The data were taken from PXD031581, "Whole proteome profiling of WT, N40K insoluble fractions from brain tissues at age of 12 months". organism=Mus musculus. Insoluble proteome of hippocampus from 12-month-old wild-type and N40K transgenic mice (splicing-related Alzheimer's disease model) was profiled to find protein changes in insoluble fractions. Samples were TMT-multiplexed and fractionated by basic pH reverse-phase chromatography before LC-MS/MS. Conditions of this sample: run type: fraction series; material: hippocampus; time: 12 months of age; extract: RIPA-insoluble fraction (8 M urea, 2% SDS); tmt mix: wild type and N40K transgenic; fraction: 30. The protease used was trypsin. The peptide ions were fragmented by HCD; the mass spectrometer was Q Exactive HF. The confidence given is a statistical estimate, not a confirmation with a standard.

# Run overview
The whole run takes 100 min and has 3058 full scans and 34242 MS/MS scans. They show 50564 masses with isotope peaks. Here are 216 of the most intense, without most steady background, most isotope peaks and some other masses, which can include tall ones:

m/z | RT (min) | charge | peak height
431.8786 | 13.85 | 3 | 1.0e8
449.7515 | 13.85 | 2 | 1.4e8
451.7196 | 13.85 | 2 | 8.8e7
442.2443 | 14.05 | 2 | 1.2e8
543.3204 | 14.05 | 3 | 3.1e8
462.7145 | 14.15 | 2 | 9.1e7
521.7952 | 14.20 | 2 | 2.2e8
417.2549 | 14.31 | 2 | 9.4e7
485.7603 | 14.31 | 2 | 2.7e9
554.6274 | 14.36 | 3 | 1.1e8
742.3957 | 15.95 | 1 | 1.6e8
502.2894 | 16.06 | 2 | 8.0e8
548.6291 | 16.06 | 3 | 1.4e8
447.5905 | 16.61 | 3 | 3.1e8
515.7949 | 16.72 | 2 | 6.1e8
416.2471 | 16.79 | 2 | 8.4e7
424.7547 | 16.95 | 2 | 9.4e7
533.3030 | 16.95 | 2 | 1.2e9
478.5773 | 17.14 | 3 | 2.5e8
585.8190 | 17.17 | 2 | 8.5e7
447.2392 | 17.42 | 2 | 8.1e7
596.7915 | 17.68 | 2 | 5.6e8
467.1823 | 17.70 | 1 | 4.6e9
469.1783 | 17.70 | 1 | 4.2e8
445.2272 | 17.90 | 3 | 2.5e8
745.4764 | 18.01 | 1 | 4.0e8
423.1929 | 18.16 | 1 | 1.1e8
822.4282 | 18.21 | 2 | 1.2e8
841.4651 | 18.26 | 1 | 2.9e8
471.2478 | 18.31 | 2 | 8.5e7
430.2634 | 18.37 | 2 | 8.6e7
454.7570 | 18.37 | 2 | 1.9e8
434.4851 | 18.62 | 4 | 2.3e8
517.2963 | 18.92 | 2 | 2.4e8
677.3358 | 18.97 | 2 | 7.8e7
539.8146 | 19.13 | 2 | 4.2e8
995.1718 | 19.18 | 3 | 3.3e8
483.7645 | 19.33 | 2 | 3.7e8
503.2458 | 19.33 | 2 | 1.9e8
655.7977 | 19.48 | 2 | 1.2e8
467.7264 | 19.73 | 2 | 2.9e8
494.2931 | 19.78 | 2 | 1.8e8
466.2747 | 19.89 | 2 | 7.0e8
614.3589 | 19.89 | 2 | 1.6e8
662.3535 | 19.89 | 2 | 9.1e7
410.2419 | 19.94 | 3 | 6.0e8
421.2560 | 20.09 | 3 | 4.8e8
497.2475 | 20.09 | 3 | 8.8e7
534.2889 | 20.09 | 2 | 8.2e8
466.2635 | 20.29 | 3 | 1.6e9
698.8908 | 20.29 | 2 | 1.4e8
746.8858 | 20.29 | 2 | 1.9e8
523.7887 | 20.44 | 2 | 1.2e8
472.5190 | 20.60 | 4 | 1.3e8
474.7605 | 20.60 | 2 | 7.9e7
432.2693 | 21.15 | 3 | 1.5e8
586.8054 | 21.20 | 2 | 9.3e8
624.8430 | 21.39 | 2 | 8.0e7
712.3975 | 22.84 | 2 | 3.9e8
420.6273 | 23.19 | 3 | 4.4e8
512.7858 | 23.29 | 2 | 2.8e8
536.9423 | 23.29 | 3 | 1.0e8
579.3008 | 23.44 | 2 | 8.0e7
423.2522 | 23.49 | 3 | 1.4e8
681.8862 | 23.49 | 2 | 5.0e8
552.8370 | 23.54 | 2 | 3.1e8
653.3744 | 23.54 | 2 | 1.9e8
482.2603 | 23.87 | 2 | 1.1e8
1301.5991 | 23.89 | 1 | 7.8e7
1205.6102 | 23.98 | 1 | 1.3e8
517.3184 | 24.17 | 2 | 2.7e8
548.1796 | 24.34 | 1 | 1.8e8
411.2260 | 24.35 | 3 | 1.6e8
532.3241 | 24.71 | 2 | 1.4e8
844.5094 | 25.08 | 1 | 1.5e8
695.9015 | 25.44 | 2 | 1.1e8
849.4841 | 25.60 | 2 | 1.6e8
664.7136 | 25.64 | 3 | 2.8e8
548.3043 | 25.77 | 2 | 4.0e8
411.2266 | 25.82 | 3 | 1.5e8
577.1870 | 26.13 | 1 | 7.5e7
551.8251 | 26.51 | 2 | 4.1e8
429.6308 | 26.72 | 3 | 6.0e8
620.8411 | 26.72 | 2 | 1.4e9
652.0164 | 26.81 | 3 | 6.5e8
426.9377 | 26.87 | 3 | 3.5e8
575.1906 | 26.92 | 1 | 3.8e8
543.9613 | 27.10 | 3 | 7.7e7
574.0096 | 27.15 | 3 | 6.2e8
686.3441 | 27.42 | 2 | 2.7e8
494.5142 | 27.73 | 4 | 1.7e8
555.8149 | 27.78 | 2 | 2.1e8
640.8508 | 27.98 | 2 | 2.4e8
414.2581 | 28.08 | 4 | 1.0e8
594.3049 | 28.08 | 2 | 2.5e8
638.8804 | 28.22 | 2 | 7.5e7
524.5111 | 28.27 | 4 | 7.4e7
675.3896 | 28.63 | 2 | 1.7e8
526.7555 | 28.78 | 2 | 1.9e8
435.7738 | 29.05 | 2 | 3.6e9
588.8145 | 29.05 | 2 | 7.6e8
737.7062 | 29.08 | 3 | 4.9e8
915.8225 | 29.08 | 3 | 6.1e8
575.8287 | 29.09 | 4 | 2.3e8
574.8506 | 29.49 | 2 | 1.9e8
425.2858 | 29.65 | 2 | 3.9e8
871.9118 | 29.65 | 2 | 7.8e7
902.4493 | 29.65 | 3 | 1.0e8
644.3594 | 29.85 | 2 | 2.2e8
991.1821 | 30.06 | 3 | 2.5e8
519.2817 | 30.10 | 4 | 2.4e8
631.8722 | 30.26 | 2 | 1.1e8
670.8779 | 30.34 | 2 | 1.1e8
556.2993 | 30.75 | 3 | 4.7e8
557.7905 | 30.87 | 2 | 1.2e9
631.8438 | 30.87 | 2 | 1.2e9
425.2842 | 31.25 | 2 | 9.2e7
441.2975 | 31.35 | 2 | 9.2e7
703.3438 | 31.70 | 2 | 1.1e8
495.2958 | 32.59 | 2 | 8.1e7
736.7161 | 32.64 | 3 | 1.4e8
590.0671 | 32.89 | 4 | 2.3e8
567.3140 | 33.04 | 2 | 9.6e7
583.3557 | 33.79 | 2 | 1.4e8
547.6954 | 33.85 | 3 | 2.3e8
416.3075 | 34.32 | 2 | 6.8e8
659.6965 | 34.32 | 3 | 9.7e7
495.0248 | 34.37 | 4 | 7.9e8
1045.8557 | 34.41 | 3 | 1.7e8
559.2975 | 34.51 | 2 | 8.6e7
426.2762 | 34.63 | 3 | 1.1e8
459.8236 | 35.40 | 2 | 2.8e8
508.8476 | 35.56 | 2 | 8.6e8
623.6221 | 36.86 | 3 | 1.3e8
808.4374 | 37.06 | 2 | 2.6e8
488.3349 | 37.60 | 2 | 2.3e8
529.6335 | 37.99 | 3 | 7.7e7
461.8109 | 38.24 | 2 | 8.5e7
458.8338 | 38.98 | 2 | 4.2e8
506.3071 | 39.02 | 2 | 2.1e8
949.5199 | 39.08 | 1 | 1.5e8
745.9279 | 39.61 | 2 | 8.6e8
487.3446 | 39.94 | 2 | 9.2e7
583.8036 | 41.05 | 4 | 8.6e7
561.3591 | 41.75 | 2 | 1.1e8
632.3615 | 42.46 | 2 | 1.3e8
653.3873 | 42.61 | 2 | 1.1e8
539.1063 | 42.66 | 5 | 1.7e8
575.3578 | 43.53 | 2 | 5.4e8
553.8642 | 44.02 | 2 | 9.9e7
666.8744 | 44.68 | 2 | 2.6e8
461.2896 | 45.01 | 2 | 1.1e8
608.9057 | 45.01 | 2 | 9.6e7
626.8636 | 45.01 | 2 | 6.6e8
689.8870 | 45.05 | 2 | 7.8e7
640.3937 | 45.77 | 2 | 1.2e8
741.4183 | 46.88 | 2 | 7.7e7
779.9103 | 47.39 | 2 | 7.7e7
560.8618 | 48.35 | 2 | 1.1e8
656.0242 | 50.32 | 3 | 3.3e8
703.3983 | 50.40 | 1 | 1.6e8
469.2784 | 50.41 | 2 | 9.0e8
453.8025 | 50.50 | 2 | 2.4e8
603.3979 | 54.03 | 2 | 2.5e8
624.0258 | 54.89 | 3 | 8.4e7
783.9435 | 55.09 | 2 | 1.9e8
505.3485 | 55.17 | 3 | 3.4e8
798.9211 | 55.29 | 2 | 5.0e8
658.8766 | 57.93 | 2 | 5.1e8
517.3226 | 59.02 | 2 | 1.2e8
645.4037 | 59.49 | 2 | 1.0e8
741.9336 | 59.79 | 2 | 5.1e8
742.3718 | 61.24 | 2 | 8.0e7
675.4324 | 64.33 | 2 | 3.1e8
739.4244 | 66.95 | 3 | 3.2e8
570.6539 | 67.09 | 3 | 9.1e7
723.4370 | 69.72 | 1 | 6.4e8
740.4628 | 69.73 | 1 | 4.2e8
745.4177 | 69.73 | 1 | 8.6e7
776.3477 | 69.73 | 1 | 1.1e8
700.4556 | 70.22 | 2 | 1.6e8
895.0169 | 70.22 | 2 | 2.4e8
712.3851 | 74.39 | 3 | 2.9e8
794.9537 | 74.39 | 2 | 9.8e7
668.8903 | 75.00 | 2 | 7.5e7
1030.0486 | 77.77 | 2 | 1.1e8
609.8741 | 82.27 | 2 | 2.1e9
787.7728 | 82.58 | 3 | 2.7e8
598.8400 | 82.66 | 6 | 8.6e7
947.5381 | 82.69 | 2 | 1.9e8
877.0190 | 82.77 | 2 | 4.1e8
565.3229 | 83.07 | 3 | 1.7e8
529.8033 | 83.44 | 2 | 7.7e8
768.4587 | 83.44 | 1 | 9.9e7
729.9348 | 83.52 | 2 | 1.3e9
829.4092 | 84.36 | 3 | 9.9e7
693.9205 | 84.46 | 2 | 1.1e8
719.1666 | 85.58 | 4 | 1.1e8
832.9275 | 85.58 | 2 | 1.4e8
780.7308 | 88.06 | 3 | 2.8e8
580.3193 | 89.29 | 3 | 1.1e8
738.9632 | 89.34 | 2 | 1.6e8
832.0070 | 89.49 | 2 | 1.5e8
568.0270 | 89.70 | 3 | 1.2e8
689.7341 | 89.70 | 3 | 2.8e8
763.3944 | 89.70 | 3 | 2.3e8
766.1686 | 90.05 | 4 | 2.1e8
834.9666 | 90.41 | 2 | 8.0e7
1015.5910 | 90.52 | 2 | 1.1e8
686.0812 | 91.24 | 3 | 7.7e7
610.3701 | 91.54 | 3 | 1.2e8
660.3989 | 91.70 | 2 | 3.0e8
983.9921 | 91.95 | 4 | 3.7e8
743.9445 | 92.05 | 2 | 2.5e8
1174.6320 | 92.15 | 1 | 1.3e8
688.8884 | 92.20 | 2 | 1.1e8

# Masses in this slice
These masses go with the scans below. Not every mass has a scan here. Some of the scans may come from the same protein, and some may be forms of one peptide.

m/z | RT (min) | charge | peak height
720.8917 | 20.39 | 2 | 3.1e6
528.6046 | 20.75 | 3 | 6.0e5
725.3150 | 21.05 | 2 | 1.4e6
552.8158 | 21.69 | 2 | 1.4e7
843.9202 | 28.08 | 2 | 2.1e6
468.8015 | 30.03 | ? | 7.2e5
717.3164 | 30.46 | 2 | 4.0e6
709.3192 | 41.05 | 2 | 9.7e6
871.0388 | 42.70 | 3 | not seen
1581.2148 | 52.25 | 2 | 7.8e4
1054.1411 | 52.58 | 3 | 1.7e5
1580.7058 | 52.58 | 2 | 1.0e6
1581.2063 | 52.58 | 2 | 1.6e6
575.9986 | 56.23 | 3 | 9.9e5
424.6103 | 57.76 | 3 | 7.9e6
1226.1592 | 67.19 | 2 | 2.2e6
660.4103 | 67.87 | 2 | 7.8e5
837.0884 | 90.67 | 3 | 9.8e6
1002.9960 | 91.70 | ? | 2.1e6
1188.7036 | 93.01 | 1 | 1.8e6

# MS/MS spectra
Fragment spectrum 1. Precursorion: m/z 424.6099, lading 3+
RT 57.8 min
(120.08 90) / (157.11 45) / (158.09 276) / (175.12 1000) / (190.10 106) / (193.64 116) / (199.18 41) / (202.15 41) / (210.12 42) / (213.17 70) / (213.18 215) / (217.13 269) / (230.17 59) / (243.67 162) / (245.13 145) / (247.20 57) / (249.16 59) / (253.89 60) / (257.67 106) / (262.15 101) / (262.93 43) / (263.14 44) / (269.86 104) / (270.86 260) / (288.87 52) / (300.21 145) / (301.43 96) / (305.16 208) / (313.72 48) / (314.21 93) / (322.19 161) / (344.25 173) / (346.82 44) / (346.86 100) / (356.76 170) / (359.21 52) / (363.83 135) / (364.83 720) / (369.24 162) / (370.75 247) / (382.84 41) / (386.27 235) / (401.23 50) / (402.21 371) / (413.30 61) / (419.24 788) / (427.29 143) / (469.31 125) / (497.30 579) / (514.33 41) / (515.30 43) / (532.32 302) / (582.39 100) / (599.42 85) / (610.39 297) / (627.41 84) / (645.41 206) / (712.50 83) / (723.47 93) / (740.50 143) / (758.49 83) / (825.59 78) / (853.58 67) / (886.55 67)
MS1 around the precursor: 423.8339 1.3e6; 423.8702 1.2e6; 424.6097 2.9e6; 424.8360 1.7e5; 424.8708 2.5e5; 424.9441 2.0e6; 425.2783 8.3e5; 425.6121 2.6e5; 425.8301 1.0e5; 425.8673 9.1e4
First choice: (+229.16)-RQILLPFR (99%)
From: 2-oxoglutarate dehydrogenase complex component E1 (Ogdh, Q60597)
Annotated peaks: 120.08 imm F | 157.11 y1-H2O | 158.09 y1-NH3 | 175.12 y1 | 193.64 b1++ | 210.12 y3++ | 217.13 int PF-CO | 230.17 tag ion | 245.13 int PF | 249.16 b2-NH3++ | 257.67 b2++ | 305.16 y2-NH3 | 314.21 b3++ | 322.19 y2 | 370.75 b4++ | 386.27 b1 | 401.23 y3-H2O | 402.21 y3-NH3 | 419.24 y3 | 427.29 b5++ | 497.30 b2-NH3 | 514.33 b2 | 515.30 y4-NH3 | 532.32 y4 | 599.42 a3 | 610.39 b3-NH3 | 627.41 b3 | 645.41 y5 | 712.50 a4 | 723.47 b4-NH3 | 740.50 b4 | 758.49 y6 | 825.59 a5 | 853.58 b5 | 886.55 y7

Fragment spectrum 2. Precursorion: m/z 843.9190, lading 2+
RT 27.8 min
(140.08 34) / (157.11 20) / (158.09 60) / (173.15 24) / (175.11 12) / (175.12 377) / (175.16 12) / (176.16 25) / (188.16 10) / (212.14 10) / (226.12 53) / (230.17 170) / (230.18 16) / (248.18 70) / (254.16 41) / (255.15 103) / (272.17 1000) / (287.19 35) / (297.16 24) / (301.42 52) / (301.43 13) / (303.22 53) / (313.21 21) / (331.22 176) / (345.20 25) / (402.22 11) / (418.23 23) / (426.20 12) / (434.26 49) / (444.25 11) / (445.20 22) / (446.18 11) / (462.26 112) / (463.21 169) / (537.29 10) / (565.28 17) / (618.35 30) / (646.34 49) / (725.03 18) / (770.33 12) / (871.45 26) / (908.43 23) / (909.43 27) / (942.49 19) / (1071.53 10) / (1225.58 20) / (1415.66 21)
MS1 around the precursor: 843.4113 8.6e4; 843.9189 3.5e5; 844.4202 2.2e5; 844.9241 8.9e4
First choice: (+229.16)-TMPSPQAETQDPR (99%)
From: DENN domain-containing protein 1A (Dennd1a, Q8K382)
Annotated peaks: 157.11 y1-H2O | 158.09 y1-NH3 | 175.12 y1 | 226.12 int PQ | 230.17 tag ion | 254.16 y2-H2O | 255.15 y2-NH3 | 272.17 y2 | 297.16 int PQA | 303.22 a1 | 331.22 b1 | 426.20 int PQAE | 434.26 a2 | 444.25 b2-H2O | 462.26 b2 | 618.35 a4 | 646.34 b4 | 871.45 b6 | 942.49 b7 | 1071.53 b8 | 1225.58 y11 | 1415.66 b11

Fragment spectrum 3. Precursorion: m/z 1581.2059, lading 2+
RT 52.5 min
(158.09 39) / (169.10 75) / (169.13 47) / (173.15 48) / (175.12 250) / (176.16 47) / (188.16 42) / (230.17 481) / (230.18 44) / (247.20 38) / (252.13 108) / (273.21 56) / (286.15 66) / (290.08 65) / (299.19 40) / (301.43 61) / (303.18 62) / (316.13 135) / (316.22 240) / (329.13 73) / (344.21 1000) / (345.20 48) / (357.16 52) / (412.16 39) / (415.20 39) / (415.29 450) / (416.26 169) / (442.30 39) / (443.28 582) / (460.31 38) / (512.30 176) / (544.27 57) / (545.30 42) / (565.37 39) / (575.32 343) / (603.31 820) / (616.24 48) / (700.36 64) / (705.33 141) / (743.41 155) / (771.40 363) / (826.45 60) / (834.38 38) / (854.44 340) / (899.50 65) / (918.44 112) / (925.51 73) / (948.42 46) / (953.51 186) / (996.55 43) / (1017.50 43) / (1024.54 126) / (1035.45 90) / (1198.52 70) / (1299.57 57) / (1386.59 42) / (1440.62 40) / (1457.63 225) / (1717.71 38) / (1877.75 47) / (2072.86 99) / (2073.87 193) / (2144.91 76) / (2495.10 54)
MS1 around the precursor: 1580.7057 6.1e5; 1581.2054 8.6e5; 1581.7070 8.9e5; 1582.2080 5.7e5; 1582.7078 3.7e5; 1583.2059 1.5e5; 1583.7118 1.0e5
First choice: (+229.16)-NVC(+57.02)PAM(+15.99)VAPVC(+57.02)GSDASTYSNEC(+57.02)ELQR isolated at M+1 (99%)
From: Agrin (Agrn, A2ASQ1)
Annotated peaks: 158.09 y1-NH3 | 169.10 int PA | 175.12 y1 | 230.17 tag ion | 286.15 y2-NH3 | 290.08 int EC(+57.02) | 303.18 y2 | 316.13 int PAM(+15.99) | 316.22 a1 | 329.13 int C(+57.02)PA | 344.21 b1 | 357.16 int VC(+57.02)P | 415.20 int PAM(+15.99)V | 415.29 a2 | 416.26 y3 | 443.28 b2 | 545.30 y4 | 575.32 a3 | 603.31 b3 | 616.24 int PVC(+57.02)GSD | 700.36 b4 | 705.33 y5 | 743.41 a5 | 771.40 b5 | 834.38 y6 | 854.44 b6-CH4SO | 918.44 b6 | 948.42 y7 | 953.51 b7-CH4SO | 1017.50 b7 | 1024.54 b8-CH4SO | 1035.45 y8 | 1198.52 y9 | 1299.57 y10 | 1386.59 y11 | 1457.63 y12 | 2072.86 y18 | 2073.87 y18 isotope

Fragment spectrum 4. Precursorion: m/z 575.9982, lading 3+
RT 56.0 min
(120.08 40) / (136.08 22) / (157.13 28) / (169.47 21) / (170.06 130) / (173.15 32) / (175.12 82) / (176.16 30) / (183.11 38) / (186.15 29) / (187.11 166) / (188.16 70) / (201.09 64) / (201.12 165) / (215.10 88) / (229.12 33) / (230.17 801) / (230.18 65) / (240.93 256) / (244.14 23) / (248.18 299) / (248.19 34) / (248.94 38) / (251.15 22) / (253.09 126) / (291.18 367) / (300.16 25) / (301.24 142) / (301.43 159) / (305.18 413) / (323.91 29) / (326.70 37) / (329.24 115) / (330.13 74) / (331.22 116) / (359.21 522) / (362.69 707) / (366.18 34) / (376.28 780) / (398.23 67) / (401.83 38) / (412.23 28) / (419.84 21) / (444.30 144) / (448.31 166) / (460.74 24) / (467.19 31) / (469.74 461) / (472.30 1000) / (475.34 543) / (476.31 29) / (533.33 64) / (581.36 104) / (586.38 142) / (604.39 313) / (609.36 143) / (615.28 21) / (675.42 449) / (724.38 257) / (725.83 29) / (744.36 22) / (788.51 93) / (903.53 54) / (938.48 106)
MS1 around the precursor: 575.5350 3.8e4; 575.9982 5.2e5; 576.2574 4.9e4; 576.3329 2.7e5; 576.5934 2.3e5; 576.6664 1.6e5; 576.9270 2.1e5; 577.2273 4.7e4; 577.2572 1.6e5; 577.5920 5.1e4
First choice: (+229.16)-ELHDVDLAEVK(+229.16) (99%)
From: Protein NDRG1 (Ndrg1, Q62433)
Annotated peaks: 187.11 int DV-CO | 201.09 int AE | 201.12 int DL-CO | 215.10 int DV | 229.12 int DL | 230.17 tag ion | 251.15 int LH | 253.09 int HD | 300.16 int DLA | 305.18 b3++ | 330.13 int DVD | 331.22 a1 | 359.21 b1 | 362.69 b4++ | 366.18 int LHD | 376.28 y1 | 412.23 b5++ | 444.30 a2 | 460.74 b6-H2O++ | 467.19 int HDVD | 469.74 b6++ | 472.30 b2 | 475.34 y2 | 581.36 a3 | 586.38 y3-H2O | 604.39 y3 | 609.36 b3 | 675.42 y4 | 724.38 b4 | 788.51 y5 | 903.53 y6 | 938.48 b6

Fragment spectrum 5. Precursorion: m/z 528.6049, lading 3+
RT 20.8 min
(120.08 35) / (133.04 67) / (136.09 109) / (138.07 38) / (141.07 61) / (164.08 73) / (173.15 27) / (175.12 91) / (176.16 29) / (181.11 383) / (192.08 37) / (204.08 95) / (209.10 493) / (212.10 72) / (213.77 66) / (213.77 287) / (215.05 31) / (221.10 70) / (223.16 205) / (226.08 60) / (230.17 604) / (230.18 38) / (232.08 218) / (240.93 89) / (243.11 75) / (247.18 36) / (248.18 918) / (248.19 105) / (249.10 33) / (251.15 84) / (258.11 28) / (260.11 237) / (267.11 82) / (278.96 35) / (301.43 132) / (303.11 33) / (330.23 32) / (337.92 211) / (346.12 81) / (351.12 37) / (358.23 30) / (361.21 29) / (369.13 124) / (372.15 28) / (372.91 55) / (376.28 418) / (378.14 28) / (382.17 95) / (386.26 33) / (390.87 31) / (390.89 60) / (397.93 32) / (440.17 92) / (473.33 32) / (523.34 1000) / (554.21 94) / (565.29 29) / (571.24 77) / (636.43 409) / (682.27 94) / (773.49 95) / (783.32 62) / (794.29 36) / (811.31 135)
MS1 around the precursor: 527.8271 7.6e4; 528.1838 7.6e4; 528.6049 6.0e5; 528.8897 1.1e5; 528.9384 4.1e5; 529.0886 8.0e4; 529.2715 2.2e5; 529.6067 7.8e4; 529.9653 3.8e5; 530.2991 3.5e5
First choice: HAC(+57.02)ANQEHIFK(+229.16) (99%)
From: Agrin (Agrn, A2ASQ1)
Annotated peaks: 120.08 imm F | 133.04 imm C(cam) | 181.11 a2 | 204.08 int AC(+57.02)-CO | 209.10 b2 | 223.16 int HI-CO | 230.17 tag ion | 232.08 int AC(+57.02) | 243.11 int NQ | 249.10 int EH-H2O | 251.15 int HI | 258.11 int QE | 267.11 int EH | 303.11 int AC(+57.02)A | 346.12 int C(+57.02)AN | 351.12 b3-H2O | 369.13 b3 | 372.15 int NQE | 376.28 y1 | 440.17 b4 | 523.34 y2 | 554.21 b5 | 636.43 y3 | 682.27 b6 | 773.49 y4 | 783.32 a7 | 794.29 b7-NH3 | 811.31 b7

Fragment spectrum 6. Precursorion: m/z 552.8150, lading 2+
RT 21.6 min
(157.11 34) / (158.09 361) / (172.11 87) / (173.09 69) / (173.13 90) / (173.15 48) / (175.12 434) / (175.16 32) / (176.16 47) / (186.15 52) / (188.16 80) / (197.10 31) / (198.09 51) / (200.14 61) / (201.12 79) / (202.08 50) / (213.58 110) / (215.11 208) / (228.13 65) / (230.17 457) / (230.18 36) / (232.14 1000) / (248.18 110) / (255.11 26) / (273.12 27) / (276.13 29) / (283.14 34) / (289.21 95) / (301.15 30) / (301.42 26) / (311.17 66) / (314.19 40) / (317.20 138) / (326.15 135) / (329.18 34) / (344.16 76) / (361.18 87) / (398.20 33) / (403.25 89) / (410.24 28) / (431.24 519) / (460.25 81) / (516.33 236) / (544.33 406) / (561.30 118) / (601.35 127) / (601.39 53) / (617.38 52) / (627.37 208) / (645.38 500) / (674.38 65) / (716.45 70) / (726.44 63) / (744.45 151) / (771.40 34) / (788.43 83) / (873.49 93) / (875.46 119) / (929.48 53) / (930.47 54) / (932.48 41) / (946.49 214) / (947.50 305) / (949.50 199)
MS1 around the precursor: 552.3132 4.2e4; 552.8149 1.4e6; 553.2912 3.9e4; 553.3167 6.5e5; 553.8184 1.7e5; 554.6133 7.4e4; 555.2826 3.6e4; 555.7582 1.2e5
First choice: (+229.16)-SNITVEGR (99%)
From: DENN domain-containing protein 1A (Dennd1a, Q8K382)
Annotated peaks: 157.11 y1-H2O | 158.09 y1-NH3 | 173.13 int TV-CO | 175.12 y1 | 200.14 int NI-CO | 201.12 int TV | 215.11 y2-NH3 | 228.13 int NI | 230.17 tag ion | 232.14 y2 | 289.21 a1 | 317.20 b1 | 329.18 y6-NH3++ | 344.16 y3-NH3 | 361.18 y3 | 403.25 a2 | 431.24 b2 | 460.25 y4 | 516.33 a3 | 544.33 b3 | 561.30 y5 | 617.38 a4 | 627.37 b4-H2O | 645.38 b4 | 674.38 y6 | 716.45 a5 | 726.44 b5-H2O | 744.45 b5 | 771.40 y7-NH3 | 788.43 y7 | 873.49 b6

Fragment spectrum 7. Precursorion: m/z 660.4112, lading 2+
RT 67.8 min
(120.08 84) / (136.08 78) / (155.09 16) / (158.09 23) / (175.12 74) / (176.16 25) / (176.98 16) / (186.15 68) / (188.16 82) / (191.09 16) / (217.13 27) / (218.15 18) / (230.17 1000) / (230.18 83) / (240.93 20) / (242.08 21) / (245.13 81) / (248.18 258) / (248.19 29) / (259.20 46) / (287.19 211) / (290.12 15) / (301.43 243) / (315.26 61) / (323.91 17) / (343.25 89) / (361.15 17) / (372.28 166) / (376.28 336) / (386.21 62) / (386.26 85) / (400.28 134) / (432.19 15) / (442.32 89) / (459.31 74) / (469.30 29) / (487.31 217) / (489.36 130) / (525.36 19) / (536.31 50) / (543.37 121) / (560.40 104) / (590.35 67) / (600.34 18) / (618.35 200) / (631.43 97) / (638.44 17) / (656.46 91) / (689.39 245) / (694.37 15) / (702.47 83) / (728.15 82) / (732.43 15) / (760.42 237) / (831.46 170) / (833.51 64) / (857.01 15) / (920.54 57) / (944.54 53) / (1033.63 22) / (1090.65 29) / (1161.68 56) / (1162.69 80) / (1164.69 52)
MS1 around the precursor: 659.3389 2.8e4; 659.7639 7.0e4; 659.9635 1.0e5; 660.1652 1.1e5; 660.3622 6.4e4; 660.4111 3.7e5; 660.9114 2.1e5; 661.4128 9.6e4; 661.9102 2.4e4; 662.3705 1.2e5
First choice: (+229.16)-GLSMAAALK(+229.16) (99%)
From: DENN domain-containing protein 1A (Dennd1a, Q8K382)
Annotated peaks: 230.17 tag ion | 259.20 a1 | 287.19 b1 | 290.12 int SMA | 361.15 int SMAA | 372.28 a2 | 376.28 y1 | 400.28 b2 | 459.31 a3 | 469.30 b3-H2O | 487.31 b3 | 489.36 y2 | 543.37 y3-NH3 | 560.40 y3 | 590.35 a4 | 600.34 b4-H2O | 618.35 b4 | 631.43 y4 | 689.39 b5 | 702.47 y5 | 732.43 a6 | 760.42 b6 | 831.46 b7 | 833.51 y6 | 920.54 y7 | 944.54 b8 | 1033.63 y8

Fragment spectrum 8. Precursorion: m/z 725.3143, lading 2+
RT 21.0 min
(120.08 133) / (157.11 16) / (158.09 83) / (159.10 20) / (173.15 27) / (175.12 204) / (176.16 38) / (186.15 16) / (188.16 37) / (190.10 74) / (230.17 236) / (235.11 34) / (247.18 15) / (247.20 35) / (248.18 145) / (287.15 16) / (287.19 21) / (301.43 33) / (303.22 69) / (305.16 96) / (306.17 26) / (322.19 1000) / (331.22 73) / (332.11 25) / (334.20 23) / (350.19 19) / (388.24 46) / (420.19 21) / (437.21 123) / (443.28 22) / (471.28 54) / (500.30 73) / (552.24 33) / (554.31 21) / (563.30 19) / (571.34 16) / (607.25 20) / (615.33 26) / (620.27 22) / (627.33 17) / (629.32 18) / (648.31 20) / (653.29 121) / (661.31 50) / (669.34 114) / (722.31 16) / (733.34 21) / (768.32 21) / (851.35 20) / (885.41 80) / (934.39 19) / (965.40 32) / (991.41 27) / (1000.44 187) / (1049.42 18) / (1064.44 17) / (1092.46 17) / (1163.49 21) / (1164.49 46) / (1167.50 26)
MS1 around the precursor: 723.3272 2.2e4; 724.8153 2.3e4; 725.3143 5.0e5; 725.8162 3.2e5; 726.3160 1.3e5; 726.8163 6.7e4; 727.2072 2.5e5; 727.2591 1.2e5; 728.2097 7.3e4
First choice: (+229.16)-TGM(+15.99)M(+15.99)DTDDFR (99%)
From: F-actin cross-linking protein (Actn1, A1BN54)
Annotated peaks: 120.08 imm F | 157.11 y1-H2O | 158.09 y1-NH3 | 175.12 y1 | 230.17 tag ion | 303.22 a1 | 305.16 y2-NH3 | 322.19 y2 | 331.22 b1 | 332.11 int DTD | 388.24 b2 | 420.19 y3-NH3 | 437.21 y3 | 471.28 b3-CH4SO | 552.24 y4 | 653.29 y5 | 733.34 b5-CH4SO | 768.32 y6 | 851.35 y7-CH4SO | 1064.44 b8-CH4SO

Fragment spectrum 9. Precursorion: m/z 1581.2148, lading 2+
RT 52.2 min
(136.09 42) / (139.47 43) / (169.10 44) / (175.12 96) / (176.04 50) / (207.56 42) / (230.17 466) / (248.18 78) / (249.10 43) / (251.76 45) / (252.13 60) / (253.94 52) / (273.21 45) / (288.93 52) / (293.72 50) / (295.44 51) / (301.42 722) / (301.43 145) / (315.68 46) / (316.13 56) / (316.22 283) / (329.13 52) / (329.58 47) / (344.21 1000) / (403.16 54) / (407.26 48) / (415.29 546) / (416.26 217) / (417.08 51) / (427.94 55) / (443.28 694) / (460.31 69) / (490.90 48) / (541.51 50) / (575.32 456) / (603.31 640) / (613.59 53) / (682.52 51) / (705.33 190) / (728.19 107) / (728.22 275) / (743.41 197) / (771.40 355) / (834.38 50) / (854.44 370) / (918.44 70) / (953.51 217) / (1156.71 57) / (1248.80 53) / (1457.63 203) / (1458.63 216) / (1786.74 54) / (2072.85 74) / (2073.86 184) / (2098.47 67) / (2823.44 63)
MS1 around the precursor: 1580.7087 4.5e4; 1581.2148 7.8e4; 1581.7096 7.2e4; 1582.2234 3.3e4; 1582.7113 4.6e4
First choice: (+229.16)-NVC(+57.02)PAM(+15.99)VAPVC(+57.02)GSDASTYSNEC(+57.02)ELQR isolated at M+1 (85%); alternatively something else (15%)
From: Agrin (Agrn, A2ASQ1)
Annotated peaks: 169.10 int PA | 175.12 y1 | 230.17 tag ion | 316.13 int PAM(+15.99) | 316.22 a1 | 329.13 int C(+57.02)PA | 344.21 b1 | 403.16 int C(+57.02)EL | 415.29 a2 | 416.26 y3 | 443.28 b2 | 575.32 a3 | 603.31 b3 | 705.33 y5 | 743.41 a5 | 771.40 b5 | 834.38 y6 | 854.44 b6-CH4SO | 918.44 b6 | 953.51 b7-CH4SO | 1457.63 y12 | 1458.63 y12 isotope | 2072.85 y18 | 2073.86 y18 isotope

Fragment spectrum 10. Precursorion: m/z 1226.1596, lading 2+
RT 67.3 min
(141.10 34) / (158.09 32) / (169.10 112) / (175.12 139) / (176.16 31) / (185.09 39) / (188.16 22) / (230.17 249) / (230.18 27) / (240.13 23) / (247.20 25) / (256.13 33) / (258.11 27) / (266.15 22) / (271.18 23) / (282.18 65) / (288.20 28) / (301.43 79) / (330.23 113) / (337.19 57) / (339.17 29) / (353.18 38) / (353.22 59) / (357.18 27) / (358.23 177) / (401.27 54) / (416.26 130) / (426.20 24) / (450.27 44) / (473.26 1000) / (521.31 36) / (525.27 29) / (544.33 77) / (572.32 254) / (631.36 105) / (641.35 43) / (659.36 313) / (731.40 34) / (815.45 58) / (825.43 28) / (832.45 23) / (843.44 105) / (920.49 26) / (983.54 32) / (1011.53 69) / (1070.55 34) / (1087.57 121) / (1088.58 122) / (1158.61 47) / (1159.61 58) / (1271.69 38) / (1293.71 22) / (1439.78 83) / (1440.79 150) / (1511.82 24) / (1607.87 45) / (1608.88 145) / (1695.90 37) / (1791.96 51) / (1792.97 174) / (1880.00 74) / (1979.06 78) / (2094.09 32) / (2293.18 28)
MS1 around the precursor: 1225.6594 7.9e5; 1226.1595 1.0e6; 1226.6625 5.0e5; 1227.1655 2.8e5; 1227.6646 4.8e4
First choice: (+229.16)-QDVSPSPAPALAPASTSVEQLR isolated at M+1 (99%)
From: DENN domain-containing protein 1A (Dennd1a, Q8K382)
Annotated peaks: 141.10 int PA-CO | 158.09 y1-NH3 | 169.10 int PA | 175.12 y1 | 185.09 int SP | 230.17 tag ion | 240.13 int APA | 256.13 int SPA | 258.11 int EQ | 266.15 int PAP | 271.18 y2-NH3 | 282.18 int PAL | 288.20 y2 | 330.23 a1 | 337.19 int PAPA | 339.17 int VEQ-H2O | 353.18 int PSPA | 353.22 int APAL | 357.18 int VEQ | 358.23 b1 | 416.26 y3 | 450.27 int PAPAL | 473.26 b2 | 521.31 int PAPALA | 544.33 a3 | 572.32 b3 | 631.36 a4 | 641.35 b4-H2O | 659.36 b4 | 731.40 y6 | 815.45 a6 | 825.43 b6-H2O | 832.45 y7 | 843.44 b6 | 983.54 a8 | 1011.53 b8 | 1070.55 y10-NH3 | 1087.57 y10 | 1088.58 y10 isotope | 1158.61 y11 | 1159.61 y11 isotope | 1271.69 y12 | 1439.78 y14 | 1440.79 y14 isotope | 1607.87 y16 | 1608.88 y16 isotope | 1791.96 y18 | 1792.97 y18 isotope

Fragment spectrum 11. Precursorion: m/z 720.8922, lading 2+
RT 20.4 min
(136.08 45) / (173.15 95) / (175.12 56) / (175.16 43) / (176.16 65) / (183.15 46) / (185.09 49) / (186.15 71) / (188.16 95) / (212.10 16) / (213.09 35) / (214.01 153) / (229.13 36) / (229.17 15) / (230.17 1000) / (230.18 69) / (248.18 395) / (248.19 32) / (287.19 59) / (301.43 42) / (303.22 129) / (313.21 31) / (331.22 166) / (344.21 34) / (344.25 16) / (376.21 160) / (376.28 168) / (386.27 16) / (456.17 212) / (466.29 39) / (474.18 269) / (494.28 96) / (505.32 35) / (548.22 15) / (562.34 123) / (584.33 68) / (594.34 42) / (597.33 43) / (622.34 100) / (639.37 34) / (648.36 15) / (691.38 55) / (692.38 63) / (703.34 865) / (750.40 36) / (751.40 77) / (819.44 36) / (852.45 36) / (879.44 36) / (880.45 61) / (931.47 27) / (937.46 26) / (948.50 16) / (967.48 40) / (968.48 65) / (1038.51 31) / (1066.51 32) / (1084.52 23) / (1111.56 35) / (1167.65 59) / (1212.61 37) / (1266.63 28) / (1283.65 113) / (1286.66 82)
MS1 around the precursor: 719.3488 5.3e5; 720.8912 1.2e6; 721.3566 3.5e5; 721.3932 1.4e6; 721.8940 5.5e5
First choice: (+229.16)-TYQQEGEK(+229.16) (99%)
From: Paraneoplastic antigen Ma2 homolog (Pnma2, Q8BHK0)
Annotated peaks: 136.08 imm Y | 230.17 tag ion | 303.22 a1 | 331.22 b1 | 376.28 y1 | 466.29 a2 | 494.28 b2 | 505.32 y2 | 562.34 y3 | 594.34 a3 | 622.34 b3 | 691.38 y4 | 750.40 b4 | 819.44 y5 | 879.44 b5

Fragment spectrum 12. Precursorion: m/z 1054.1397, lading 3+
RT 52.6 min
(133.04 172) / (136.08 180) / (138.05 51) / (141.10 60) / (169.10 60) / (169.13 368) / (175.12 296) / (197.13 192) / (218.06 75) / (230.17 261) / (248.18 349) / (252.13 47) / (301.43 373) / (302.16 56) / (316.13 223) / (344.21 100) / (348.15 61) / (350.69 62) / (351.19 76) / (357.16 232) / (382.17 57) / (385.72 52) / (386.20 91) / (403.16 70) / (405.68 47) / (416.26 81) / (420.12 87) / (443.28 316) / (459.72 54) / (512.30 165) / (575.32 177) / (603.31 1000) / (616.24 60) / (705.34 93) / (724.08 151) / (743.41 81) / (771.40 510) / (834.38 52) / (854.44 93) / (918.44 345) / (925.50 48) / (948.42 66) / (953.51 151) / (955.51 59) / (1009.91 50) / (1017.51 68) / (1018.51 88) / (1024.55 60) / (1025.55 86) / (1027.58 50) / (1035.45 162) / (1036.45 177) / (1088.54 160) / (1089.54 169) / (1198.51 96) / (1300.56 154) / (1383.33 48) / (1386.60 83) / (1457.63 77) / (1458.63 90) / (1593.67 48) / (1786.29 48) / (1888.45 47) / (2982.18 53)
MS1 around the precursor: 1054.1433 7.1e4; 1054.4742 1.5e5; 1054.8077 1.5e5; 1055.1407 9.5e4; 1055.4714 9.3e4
First choice: (+229.16)-NVC(+57.02)PAM(+15.99)VAPVC(+57.02)GSDASTYSNEC(+57.02)ELQR (99%)
From: Agrin (Agrn, A2ASQ1)
Annotated peaks: 133.04 imm C(cam) | 136.08 imm Y | 141.10 int PA-CO | 169.10 int PA | 169.13 int PV-CO | 175.12 y1 | 197.13 int PV | 218.06 int C(+57.02)G | 230.17 tag ion | 316.13 int PAM(+15.99) | 344.21 b1 | 357.16 int VC(+57.02)P | 403.16 int C(+57.02)EL | 416.26 y3 | 420.12 int C(+57.02)GSD | 443.28 b2 | 575.32 a3 | 603.31 b3 | 616.24 int PVC(+57.02)GSD | 705.34 y5 | 743.41 a5 | 771.40 b5 | 834.38 y6 | 854.44 b6-CH4SO | 918.44 b6 | 948.42 y7 | 953.51 b7-CH4SO | 1017.51 b7 | 1024.55 b8-CH4SO | 1035.45 y8 | 1036.45 y8 isotope | 1088.54 b8 | 1089.54 b8 isotope | 1198.51 y9 | 1386.60 y11 | 1457.63 y12 | 1458.63 y12 isotope

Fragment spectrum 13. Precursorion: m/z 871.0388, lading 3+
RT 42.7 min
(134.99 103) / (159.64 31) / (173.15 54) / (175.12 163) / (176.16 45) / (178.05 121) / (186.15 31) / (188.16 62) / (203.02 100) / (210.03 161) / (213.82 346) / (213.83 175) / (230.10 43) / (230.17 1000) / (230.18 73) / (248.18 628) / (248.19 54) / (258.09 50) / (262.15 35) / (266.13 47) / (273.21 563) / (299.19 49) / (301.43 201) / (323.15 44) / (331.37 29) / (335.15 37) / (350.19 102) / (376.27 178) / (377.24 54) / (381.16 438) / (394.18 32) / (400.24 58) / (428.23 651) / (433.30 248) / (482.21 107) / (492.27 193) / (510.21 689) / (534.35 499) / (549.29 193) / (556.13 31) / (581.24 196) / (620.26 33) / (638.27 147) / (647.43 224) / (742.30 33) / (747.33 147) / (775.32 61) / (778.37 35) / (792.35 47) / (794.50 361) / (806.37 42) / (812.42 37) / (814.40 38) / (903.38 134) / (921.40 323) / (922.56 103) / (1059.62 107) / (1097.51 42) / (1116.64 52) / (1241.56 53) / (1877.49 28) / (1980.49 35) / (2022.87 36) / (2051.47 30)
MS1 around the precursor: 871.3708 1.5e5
First choice: (+229.16)-FDGPC(+57.02)DPC(+57.02)QGSM(+15.99)SDLNHIC(+57.02)R (90%)
From: Agrin (Agrn, A2ASQ1)
Annotated peaks: 175.12 y1 | 230.17 tag ion | 335.15 y2 | 377.24 b1 | 492.27 b2 | 549.29 b3 | 778.37 a5 | 806.37 b5 | 812.42 y6 | 921.40 b6 | 1097.51 y9-CH4SO | 1241.56 y11-CH4SO

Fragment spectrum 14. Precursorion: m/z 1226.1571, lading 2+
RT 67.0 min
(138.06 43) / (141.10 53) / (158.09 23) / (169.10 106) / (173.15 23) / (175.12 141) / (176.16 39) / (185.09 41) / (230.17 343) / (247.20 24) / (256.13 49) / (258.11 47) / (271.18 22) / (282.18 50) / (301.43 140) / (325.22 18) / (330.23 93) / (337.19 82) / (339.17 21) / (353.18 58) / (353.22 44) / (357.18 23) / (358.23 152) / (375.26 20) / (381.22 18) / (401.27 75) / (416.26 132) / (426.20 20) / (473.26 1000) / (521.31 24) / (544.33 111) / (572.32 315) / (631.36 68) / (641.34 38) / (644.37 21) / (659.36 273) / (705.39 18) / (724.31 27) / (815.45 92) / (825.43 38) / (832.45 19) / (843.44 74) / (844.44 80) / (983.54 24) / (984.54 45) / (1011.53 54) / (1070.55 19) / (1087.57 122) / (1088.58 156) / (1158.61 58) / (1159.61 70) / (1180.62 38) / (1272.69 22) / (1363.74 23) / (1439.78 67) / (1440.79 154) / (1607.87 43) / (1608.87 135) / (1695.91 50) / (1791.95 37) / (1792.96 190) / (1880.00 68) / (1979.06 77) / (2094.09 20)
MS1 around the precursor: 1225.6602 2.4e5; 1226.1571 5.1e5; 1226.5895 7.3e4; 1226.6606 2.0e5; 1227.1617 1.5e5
First choice: (+229.16)-QDVSPSPAPALAPASTSVEQLR isolated at M+1 (99%)
From: DENN domain-containing protein 1A (Dennd1a, Q8K382)
Annotated peaks: 141.10 int PA-CO | 158.09 y1-NH3 | 169.10 int PA | 175.12 y1 | 185.09 int SP | 230.17 tag ion | 256.13 int SPA | 258.11 int EQ | 271.18 y2-NH3 | 282.18 int PAL | 330.23 a1 | 337.19 int PAPA | 339.17 int VEQ-H2O | 353.18 int PSPA | 353.22 int APAL | 357.18 int VEQ | 358.23 b1 | 416.26 y3 | 473.26 b2 | 521.31 int PAPALA | 544.33 a3 | 572.32 b3 | 631.36 a4 | 641.34 b4-H2O | 644.37 y5 | 659.36 b4 | 815.45 a6 | 825.43 b6-H2O | 832.45 y7 | 843.44 b6 | 844.44 b6 isotope | 983.54 a8 | 984.54 a8 isotope | 1011.53 b8 | 1070.55 y10-NH3 | 1087.57 y10 | 1088.58 y10 isotope | 1158.61 y11 | 1159.61 y11 isotope | 1363.74 b12 | 1439.78 y14 | 1440.79 y14 isotope | 1607.87 y16 | 1608.87 y16 isotope | 1791.95 y18 | 1792.96 y18 isotope

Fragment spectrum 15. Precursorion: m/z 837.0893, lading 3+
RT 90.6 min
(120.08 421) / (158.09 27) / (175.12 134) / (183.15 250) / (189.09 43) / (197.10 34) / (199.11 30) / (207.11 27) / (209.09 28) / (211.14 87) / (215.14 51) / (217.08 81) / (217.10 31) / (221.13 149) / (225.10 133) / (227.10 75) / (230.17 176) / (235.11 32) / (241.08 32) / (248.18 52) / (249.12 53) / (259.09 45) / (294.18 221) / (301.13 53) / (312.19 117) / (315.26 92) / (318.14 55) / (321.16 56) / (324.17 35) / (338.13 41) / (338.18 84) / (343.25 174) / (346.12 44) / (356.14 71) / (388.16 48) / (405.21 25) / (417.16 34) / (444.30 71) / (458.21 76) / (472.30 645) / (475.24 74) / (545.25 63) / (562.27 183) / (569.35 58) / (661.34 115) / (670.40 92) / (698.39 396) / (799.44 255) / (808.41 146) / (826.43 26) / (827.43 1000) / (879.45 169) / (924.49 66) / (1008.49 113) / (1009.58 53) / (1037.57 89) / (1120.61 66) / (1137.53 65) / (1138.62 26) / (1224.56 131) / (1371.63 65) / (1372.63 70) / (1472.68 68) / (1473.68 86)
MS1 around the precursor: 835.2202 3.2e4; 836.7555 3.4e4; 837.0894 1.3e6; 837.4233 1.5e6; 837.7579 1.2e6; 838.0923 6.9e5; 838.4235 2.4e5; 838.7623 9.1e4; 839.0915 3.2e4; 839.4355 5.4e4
First choice: (+229.16)-IEPEEPITFSEEAFVSHYR (99%)
From: DENN domain-containing protein 1A (Dennd1a, Q8K382)
Annotated peaks: 120.08 imm F | 158.09 y1-NH3 | 175.12 y1 | 183.15 int PI-CO | 189.09 int SE-CO | 197.10 int SH-CO | 199.11 int EP-CO | 207.11 int FS-CO | 209.09 int EP-H2O | 211.14 int PI | 215.14 int IT | 217.08 int SE | 217.10 int FS-H2O | 221.13 int TF-CO | 225.10 int SH | 227.10 int EP | 230.17 tag ion | 235.11 int FS | 241.08 int EE-H2O | 249.12 int TF | 259.09 int EE | 294.18 int PIT-H2O | 301.13 int HY | 312.19 int PIT | 315.26 a1 | 321.16 y2-NH3 | 324.17 int VSH | 338.13 int EPE-H2O | 338.18 y2 | 343.25 b1 | 346.12 int SEE | 356.14 int EPE | 388.16 int SHY | 405.21 int AFVS | 417.16 int SEEA | 444.30 a2 | 458.21 y3-NH3 | 472.30 b2 | 475.24 y3 | 545.25 y4-NH3 | 562.27 y4 | 569.35 b3 | 661.34 y5 | 670.40 a4 | 698.39 b4 | 799.44 a5 | 808.41 y6 | 827.43 b5 | 879.45 y7 | 924.49 b6 | 1008.49 y8 | 1009.58 a7 | 1037.57 b7 | 1120.61 b8-H2O | 1137.53 y9 | 1138.62 b8 | 1224.56 y10 | 1371.63 y11 | 1372.63 y11 isotope | 1472.68 y12 | 1473.68 y12 isotope

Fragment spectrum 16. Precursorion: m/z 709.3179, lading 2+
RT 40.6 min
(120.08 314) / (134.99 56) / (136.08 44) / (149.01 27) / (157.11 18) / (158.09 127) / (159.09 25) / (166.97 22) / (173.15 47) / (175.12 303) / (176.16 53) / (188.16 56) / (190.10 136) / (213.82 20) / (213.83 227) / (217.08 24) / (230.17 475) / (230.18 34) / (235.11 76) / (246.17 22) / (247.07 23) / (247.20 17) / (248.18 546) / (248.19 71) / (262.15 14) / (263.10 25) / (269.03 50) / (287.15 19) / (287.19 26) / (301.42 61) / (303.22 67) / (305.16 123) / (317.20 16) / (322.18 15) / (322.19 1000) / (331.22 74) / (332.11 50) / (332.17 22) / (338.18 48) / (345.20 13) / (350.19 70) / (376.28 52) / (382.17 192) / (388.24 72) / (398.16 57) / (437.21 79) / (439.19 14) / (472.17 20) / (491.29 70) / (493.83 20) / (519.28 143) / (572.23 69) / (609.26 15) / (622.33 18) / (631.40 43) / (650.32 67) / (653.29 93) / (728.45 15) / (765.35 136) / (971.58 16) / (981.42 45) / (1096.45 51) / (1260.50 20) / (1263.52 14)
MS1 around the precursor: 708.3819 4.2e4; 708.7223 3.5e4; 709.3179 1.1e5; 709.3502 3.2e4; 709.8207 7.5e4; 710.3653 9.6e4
Compared with scan 8, the neutral mass is about 31.99 Da lighter. Recurring here: that scan's b1, b2, y1, y2, y3 and y5.
First choice: (+229.16)-TGMMDTDDFR (99%)
From: F-actin cross-linking protein (Actn1, A1BN54)
Annotated peaks: 120.08 imm F | 157.11 y1-H2O | 158.09 y1-NH3 | 175.12 y1 | 217.08 int DT | 230.17 tag ion | 235.11 int DF-CO | 247.07 int MD | 263.10 int DF | 303.22 a1 | 305.16 y2-NH3 | 322.19 y2 | 331.22 b1 | 332.11 int DTD | 388.24 b2 | 437.21 y3 | 491.29 a3 | 519.28 b3 | 622.33 a4 | 650.32 b4 | 653.29 y5 | 765.35 b5 | 981.42 b7 | 1096.45 b8

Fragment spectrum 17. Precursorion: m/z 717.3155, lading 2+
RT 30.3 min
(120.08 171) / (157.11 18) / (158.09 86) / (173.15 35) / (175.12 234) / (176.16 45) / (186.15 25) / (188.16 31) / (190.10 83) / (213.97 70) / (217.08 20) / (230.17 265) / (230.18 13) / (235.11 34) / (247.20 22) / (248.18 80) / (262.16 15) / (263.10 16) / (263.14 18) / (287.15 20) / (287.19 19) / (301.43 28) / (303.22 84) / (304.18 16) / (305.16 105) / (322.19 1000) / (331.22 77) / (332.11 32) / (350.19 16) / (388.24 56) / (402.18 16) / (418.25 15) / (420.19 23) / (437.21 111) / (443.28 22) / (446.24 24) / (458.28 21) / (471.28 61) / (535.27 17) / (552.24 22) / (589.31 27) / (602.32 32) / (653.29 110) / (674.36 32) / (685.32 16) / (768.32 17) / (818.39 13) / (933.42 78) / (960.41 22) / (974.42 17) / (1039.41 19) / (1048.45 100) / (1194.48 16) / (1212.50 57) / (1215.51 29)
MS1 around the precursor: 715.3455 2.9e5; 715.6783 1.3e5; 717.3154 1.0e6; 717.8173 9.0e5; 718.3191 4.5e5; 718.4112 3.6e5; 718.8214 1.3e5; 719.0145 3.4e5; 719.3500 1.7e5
Relative to scan 8, this peptide measures about 16.00 Da lighter. Recurring here: that scan's b1, b2, y1, y2, y3, y4, y5 and y6.
First choice: (+229.16)-TGM(+15.99)MDTDDFR (95%)
From: F-actin cross-linking protein (Actn1, A1BN54)
Annotated peaks: 120.08 imm F | 157.11 y1-H2O | 158.09 y1-NH3 | 175.12 y1 | 217.08 int DT | 230.17 tag ion | 235.11 int DF-CO | 263.10 int DF | 303.22 a1 | 304.18 y2-H2O | 305.16 y2-NH3 | 322.19 y2 | 331.22 b1 | 332.11 int DTD | 388.24 b2 | 420.19 y3-NH3 | 437.21 y3 | 471.28 b3-CH4SO | 535.27 b3 | 552.24 y4 | 602.32 b4-CH4SO | 653.29 y5 | 685.32 prec-CH4SO++ | 768.32 y6 | 818.39 b6-CH4SO | 933.42 b7-CH4SO | 1039.41 y9-CH4SO | 1048.45 b8-CH4SO

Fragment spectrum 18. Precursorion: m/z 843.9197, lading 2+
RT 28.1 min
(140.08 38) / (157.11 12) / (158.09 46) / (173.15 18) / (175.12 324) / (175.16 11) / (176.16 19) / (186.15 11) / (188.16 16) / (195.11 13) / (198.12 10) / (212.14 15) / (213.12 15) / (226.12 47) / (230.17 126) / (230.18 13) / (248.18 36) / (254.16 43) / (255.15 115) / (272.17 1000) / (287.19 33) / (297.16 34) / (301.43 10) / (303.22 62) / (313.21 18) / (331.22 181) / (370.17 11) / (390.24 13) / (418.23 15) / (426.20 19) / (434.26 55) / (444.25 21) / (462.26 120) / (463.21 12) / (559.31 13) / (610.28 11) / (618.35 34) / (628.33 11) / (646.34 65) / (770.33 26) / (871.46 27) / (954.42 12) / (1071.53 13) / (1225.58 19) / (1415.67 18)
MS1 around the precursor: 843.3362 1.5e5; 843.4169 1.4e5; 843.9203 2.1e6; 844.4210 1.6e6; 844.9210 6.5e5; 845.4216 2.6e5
The same precursor as scan 2 and at about the same time. The peaks in common include that scan's b2, b4, b6, b8, b11, y1, y2 and y11.
First choice: (+229.16)-TMPSPQAETQDPR (99%)
From: DENN domain-containing protein 1A (Dennd1a, Q8K382)
Annotated peaks: 157.11 y1-H2O | 158.09 y1-NH3 | 175.12 y1 | 198.12 int PQ-CO | 226.12 int PQ | 230.17 tag ion | 254.16 y2-H2O | 255.15 y2-NH3 | 272.17 y2 | 297.16 int PQA | 303.22 a1 | 331.22 b1 | 370.17 y3-NH3 | 426.20 int PQAE | 434.26 a2 | 444.25 b2-H2O | 462.26 b2 | 559.31 b3 | 610.28 int PSPQAE | 618.35 a4 | 628.33 b4-H2O | 646.34 b4 | 871.46 b6 | 1071.53 b8 | 1225.58 y11 | 1415.67 b11

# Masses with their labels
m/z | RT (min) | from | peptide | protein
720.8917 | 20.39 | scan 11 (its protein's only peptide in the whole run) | (+229.16)-TYQQEGEK(+229.16) | Pnma2 (rests on one peptide)
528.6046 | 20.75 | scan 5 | HAC(+57.02)ANQEHIFK(+229.16) | Agrn
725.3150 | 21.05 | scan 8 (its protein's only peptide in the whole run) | (+229.16)-TGM(+15.99)M(+15.99)DTDDFR | Actn1 (rests on one peptide)
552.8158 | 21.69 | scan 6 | (+229.16)-SNITVEGR | Dennd1a
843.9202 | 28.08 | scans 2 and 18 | (+229.16)-TMPSPQAETQDPR | Dennd1a
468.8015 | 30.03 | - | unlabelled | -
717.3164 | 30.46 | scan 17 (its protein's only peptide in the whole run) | (+229.16)-TGM(+15.99)MDTDDFR | Actn1 (rests on one peptide)
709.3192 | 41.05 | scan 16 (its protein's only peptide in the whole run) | (+229.16)-TGMMDTDDFR | Actn1 (rests on one peptide)
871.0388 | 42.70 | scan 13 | (+229.16)-FDGPC(+57.02)DPC(+57.02)QGSM(+15.99)SDLNHIC(+57.02)R | Agrn
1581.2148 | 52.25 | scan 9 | (+229.16)-NVC(+57.02)PAM(+15.99)VAPVC(+57.02)GSDASTYSNEC(+57.02)ELQR isolated at M+1 | Agrn
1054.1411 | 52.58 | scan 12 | (+229.16)-NVC(+57.02)PAM(+15.99)VAPVC(+57.02)GSDASTYSNEC(+57.02)ELQR | Agrn
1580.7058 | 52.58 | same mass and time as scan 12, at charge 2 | (+229.16)-NVC(+57.02)PAM(+15.99)VAPVC(+57.02)GSDASTYSNEC(+57.02)ELQR | Agrn
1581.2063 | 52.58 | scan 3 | (+229.16)-NVC(+57.02)PAM(+15.99)VAPVC(+57.02)GSDASTYSNEC(+57.02)ELQR isolated at M+1 | Agrn
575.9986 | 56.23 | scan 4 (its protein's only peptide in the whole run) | (+229.16)-ELHDVDLAEVK(+229.16) | Ndrg1 (rests on one peptide)
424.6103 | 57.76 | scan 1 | (+229.16)-RQILLPFR | Ogdh
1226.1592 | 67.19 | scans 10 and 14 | (+229.16)-QDVSPSPAPALAPASTSVEQLR isolated at M+1 | Dennd1a
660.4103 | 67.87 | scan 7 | (+229.16)-GLSMAAALK(+229.16) | Dennd1a
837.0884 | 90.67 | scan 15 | (+229.16)-IEPEEPITFSEEAFVSHYR | Dennd1a
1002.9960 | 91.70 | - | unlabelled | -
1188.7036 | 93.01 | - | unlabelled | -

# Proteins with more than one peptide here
- Scans 2, 6, 7, 10, 14, 15 and 18: 5 peptides of DENN domain-containing protein 1A (Dennd1a, Q8K382). These scans cover residues 329-347, 470-482, 510-517, 622-630 and 988-1009 of its 1016 residues.
- Scans 3, 5, 9, 12 and 13: 3 peptides of Agrin (Agrn, A2ASQ1). These scans cover residues 95-120, 196-206 and 208-227 of its 1950 residues.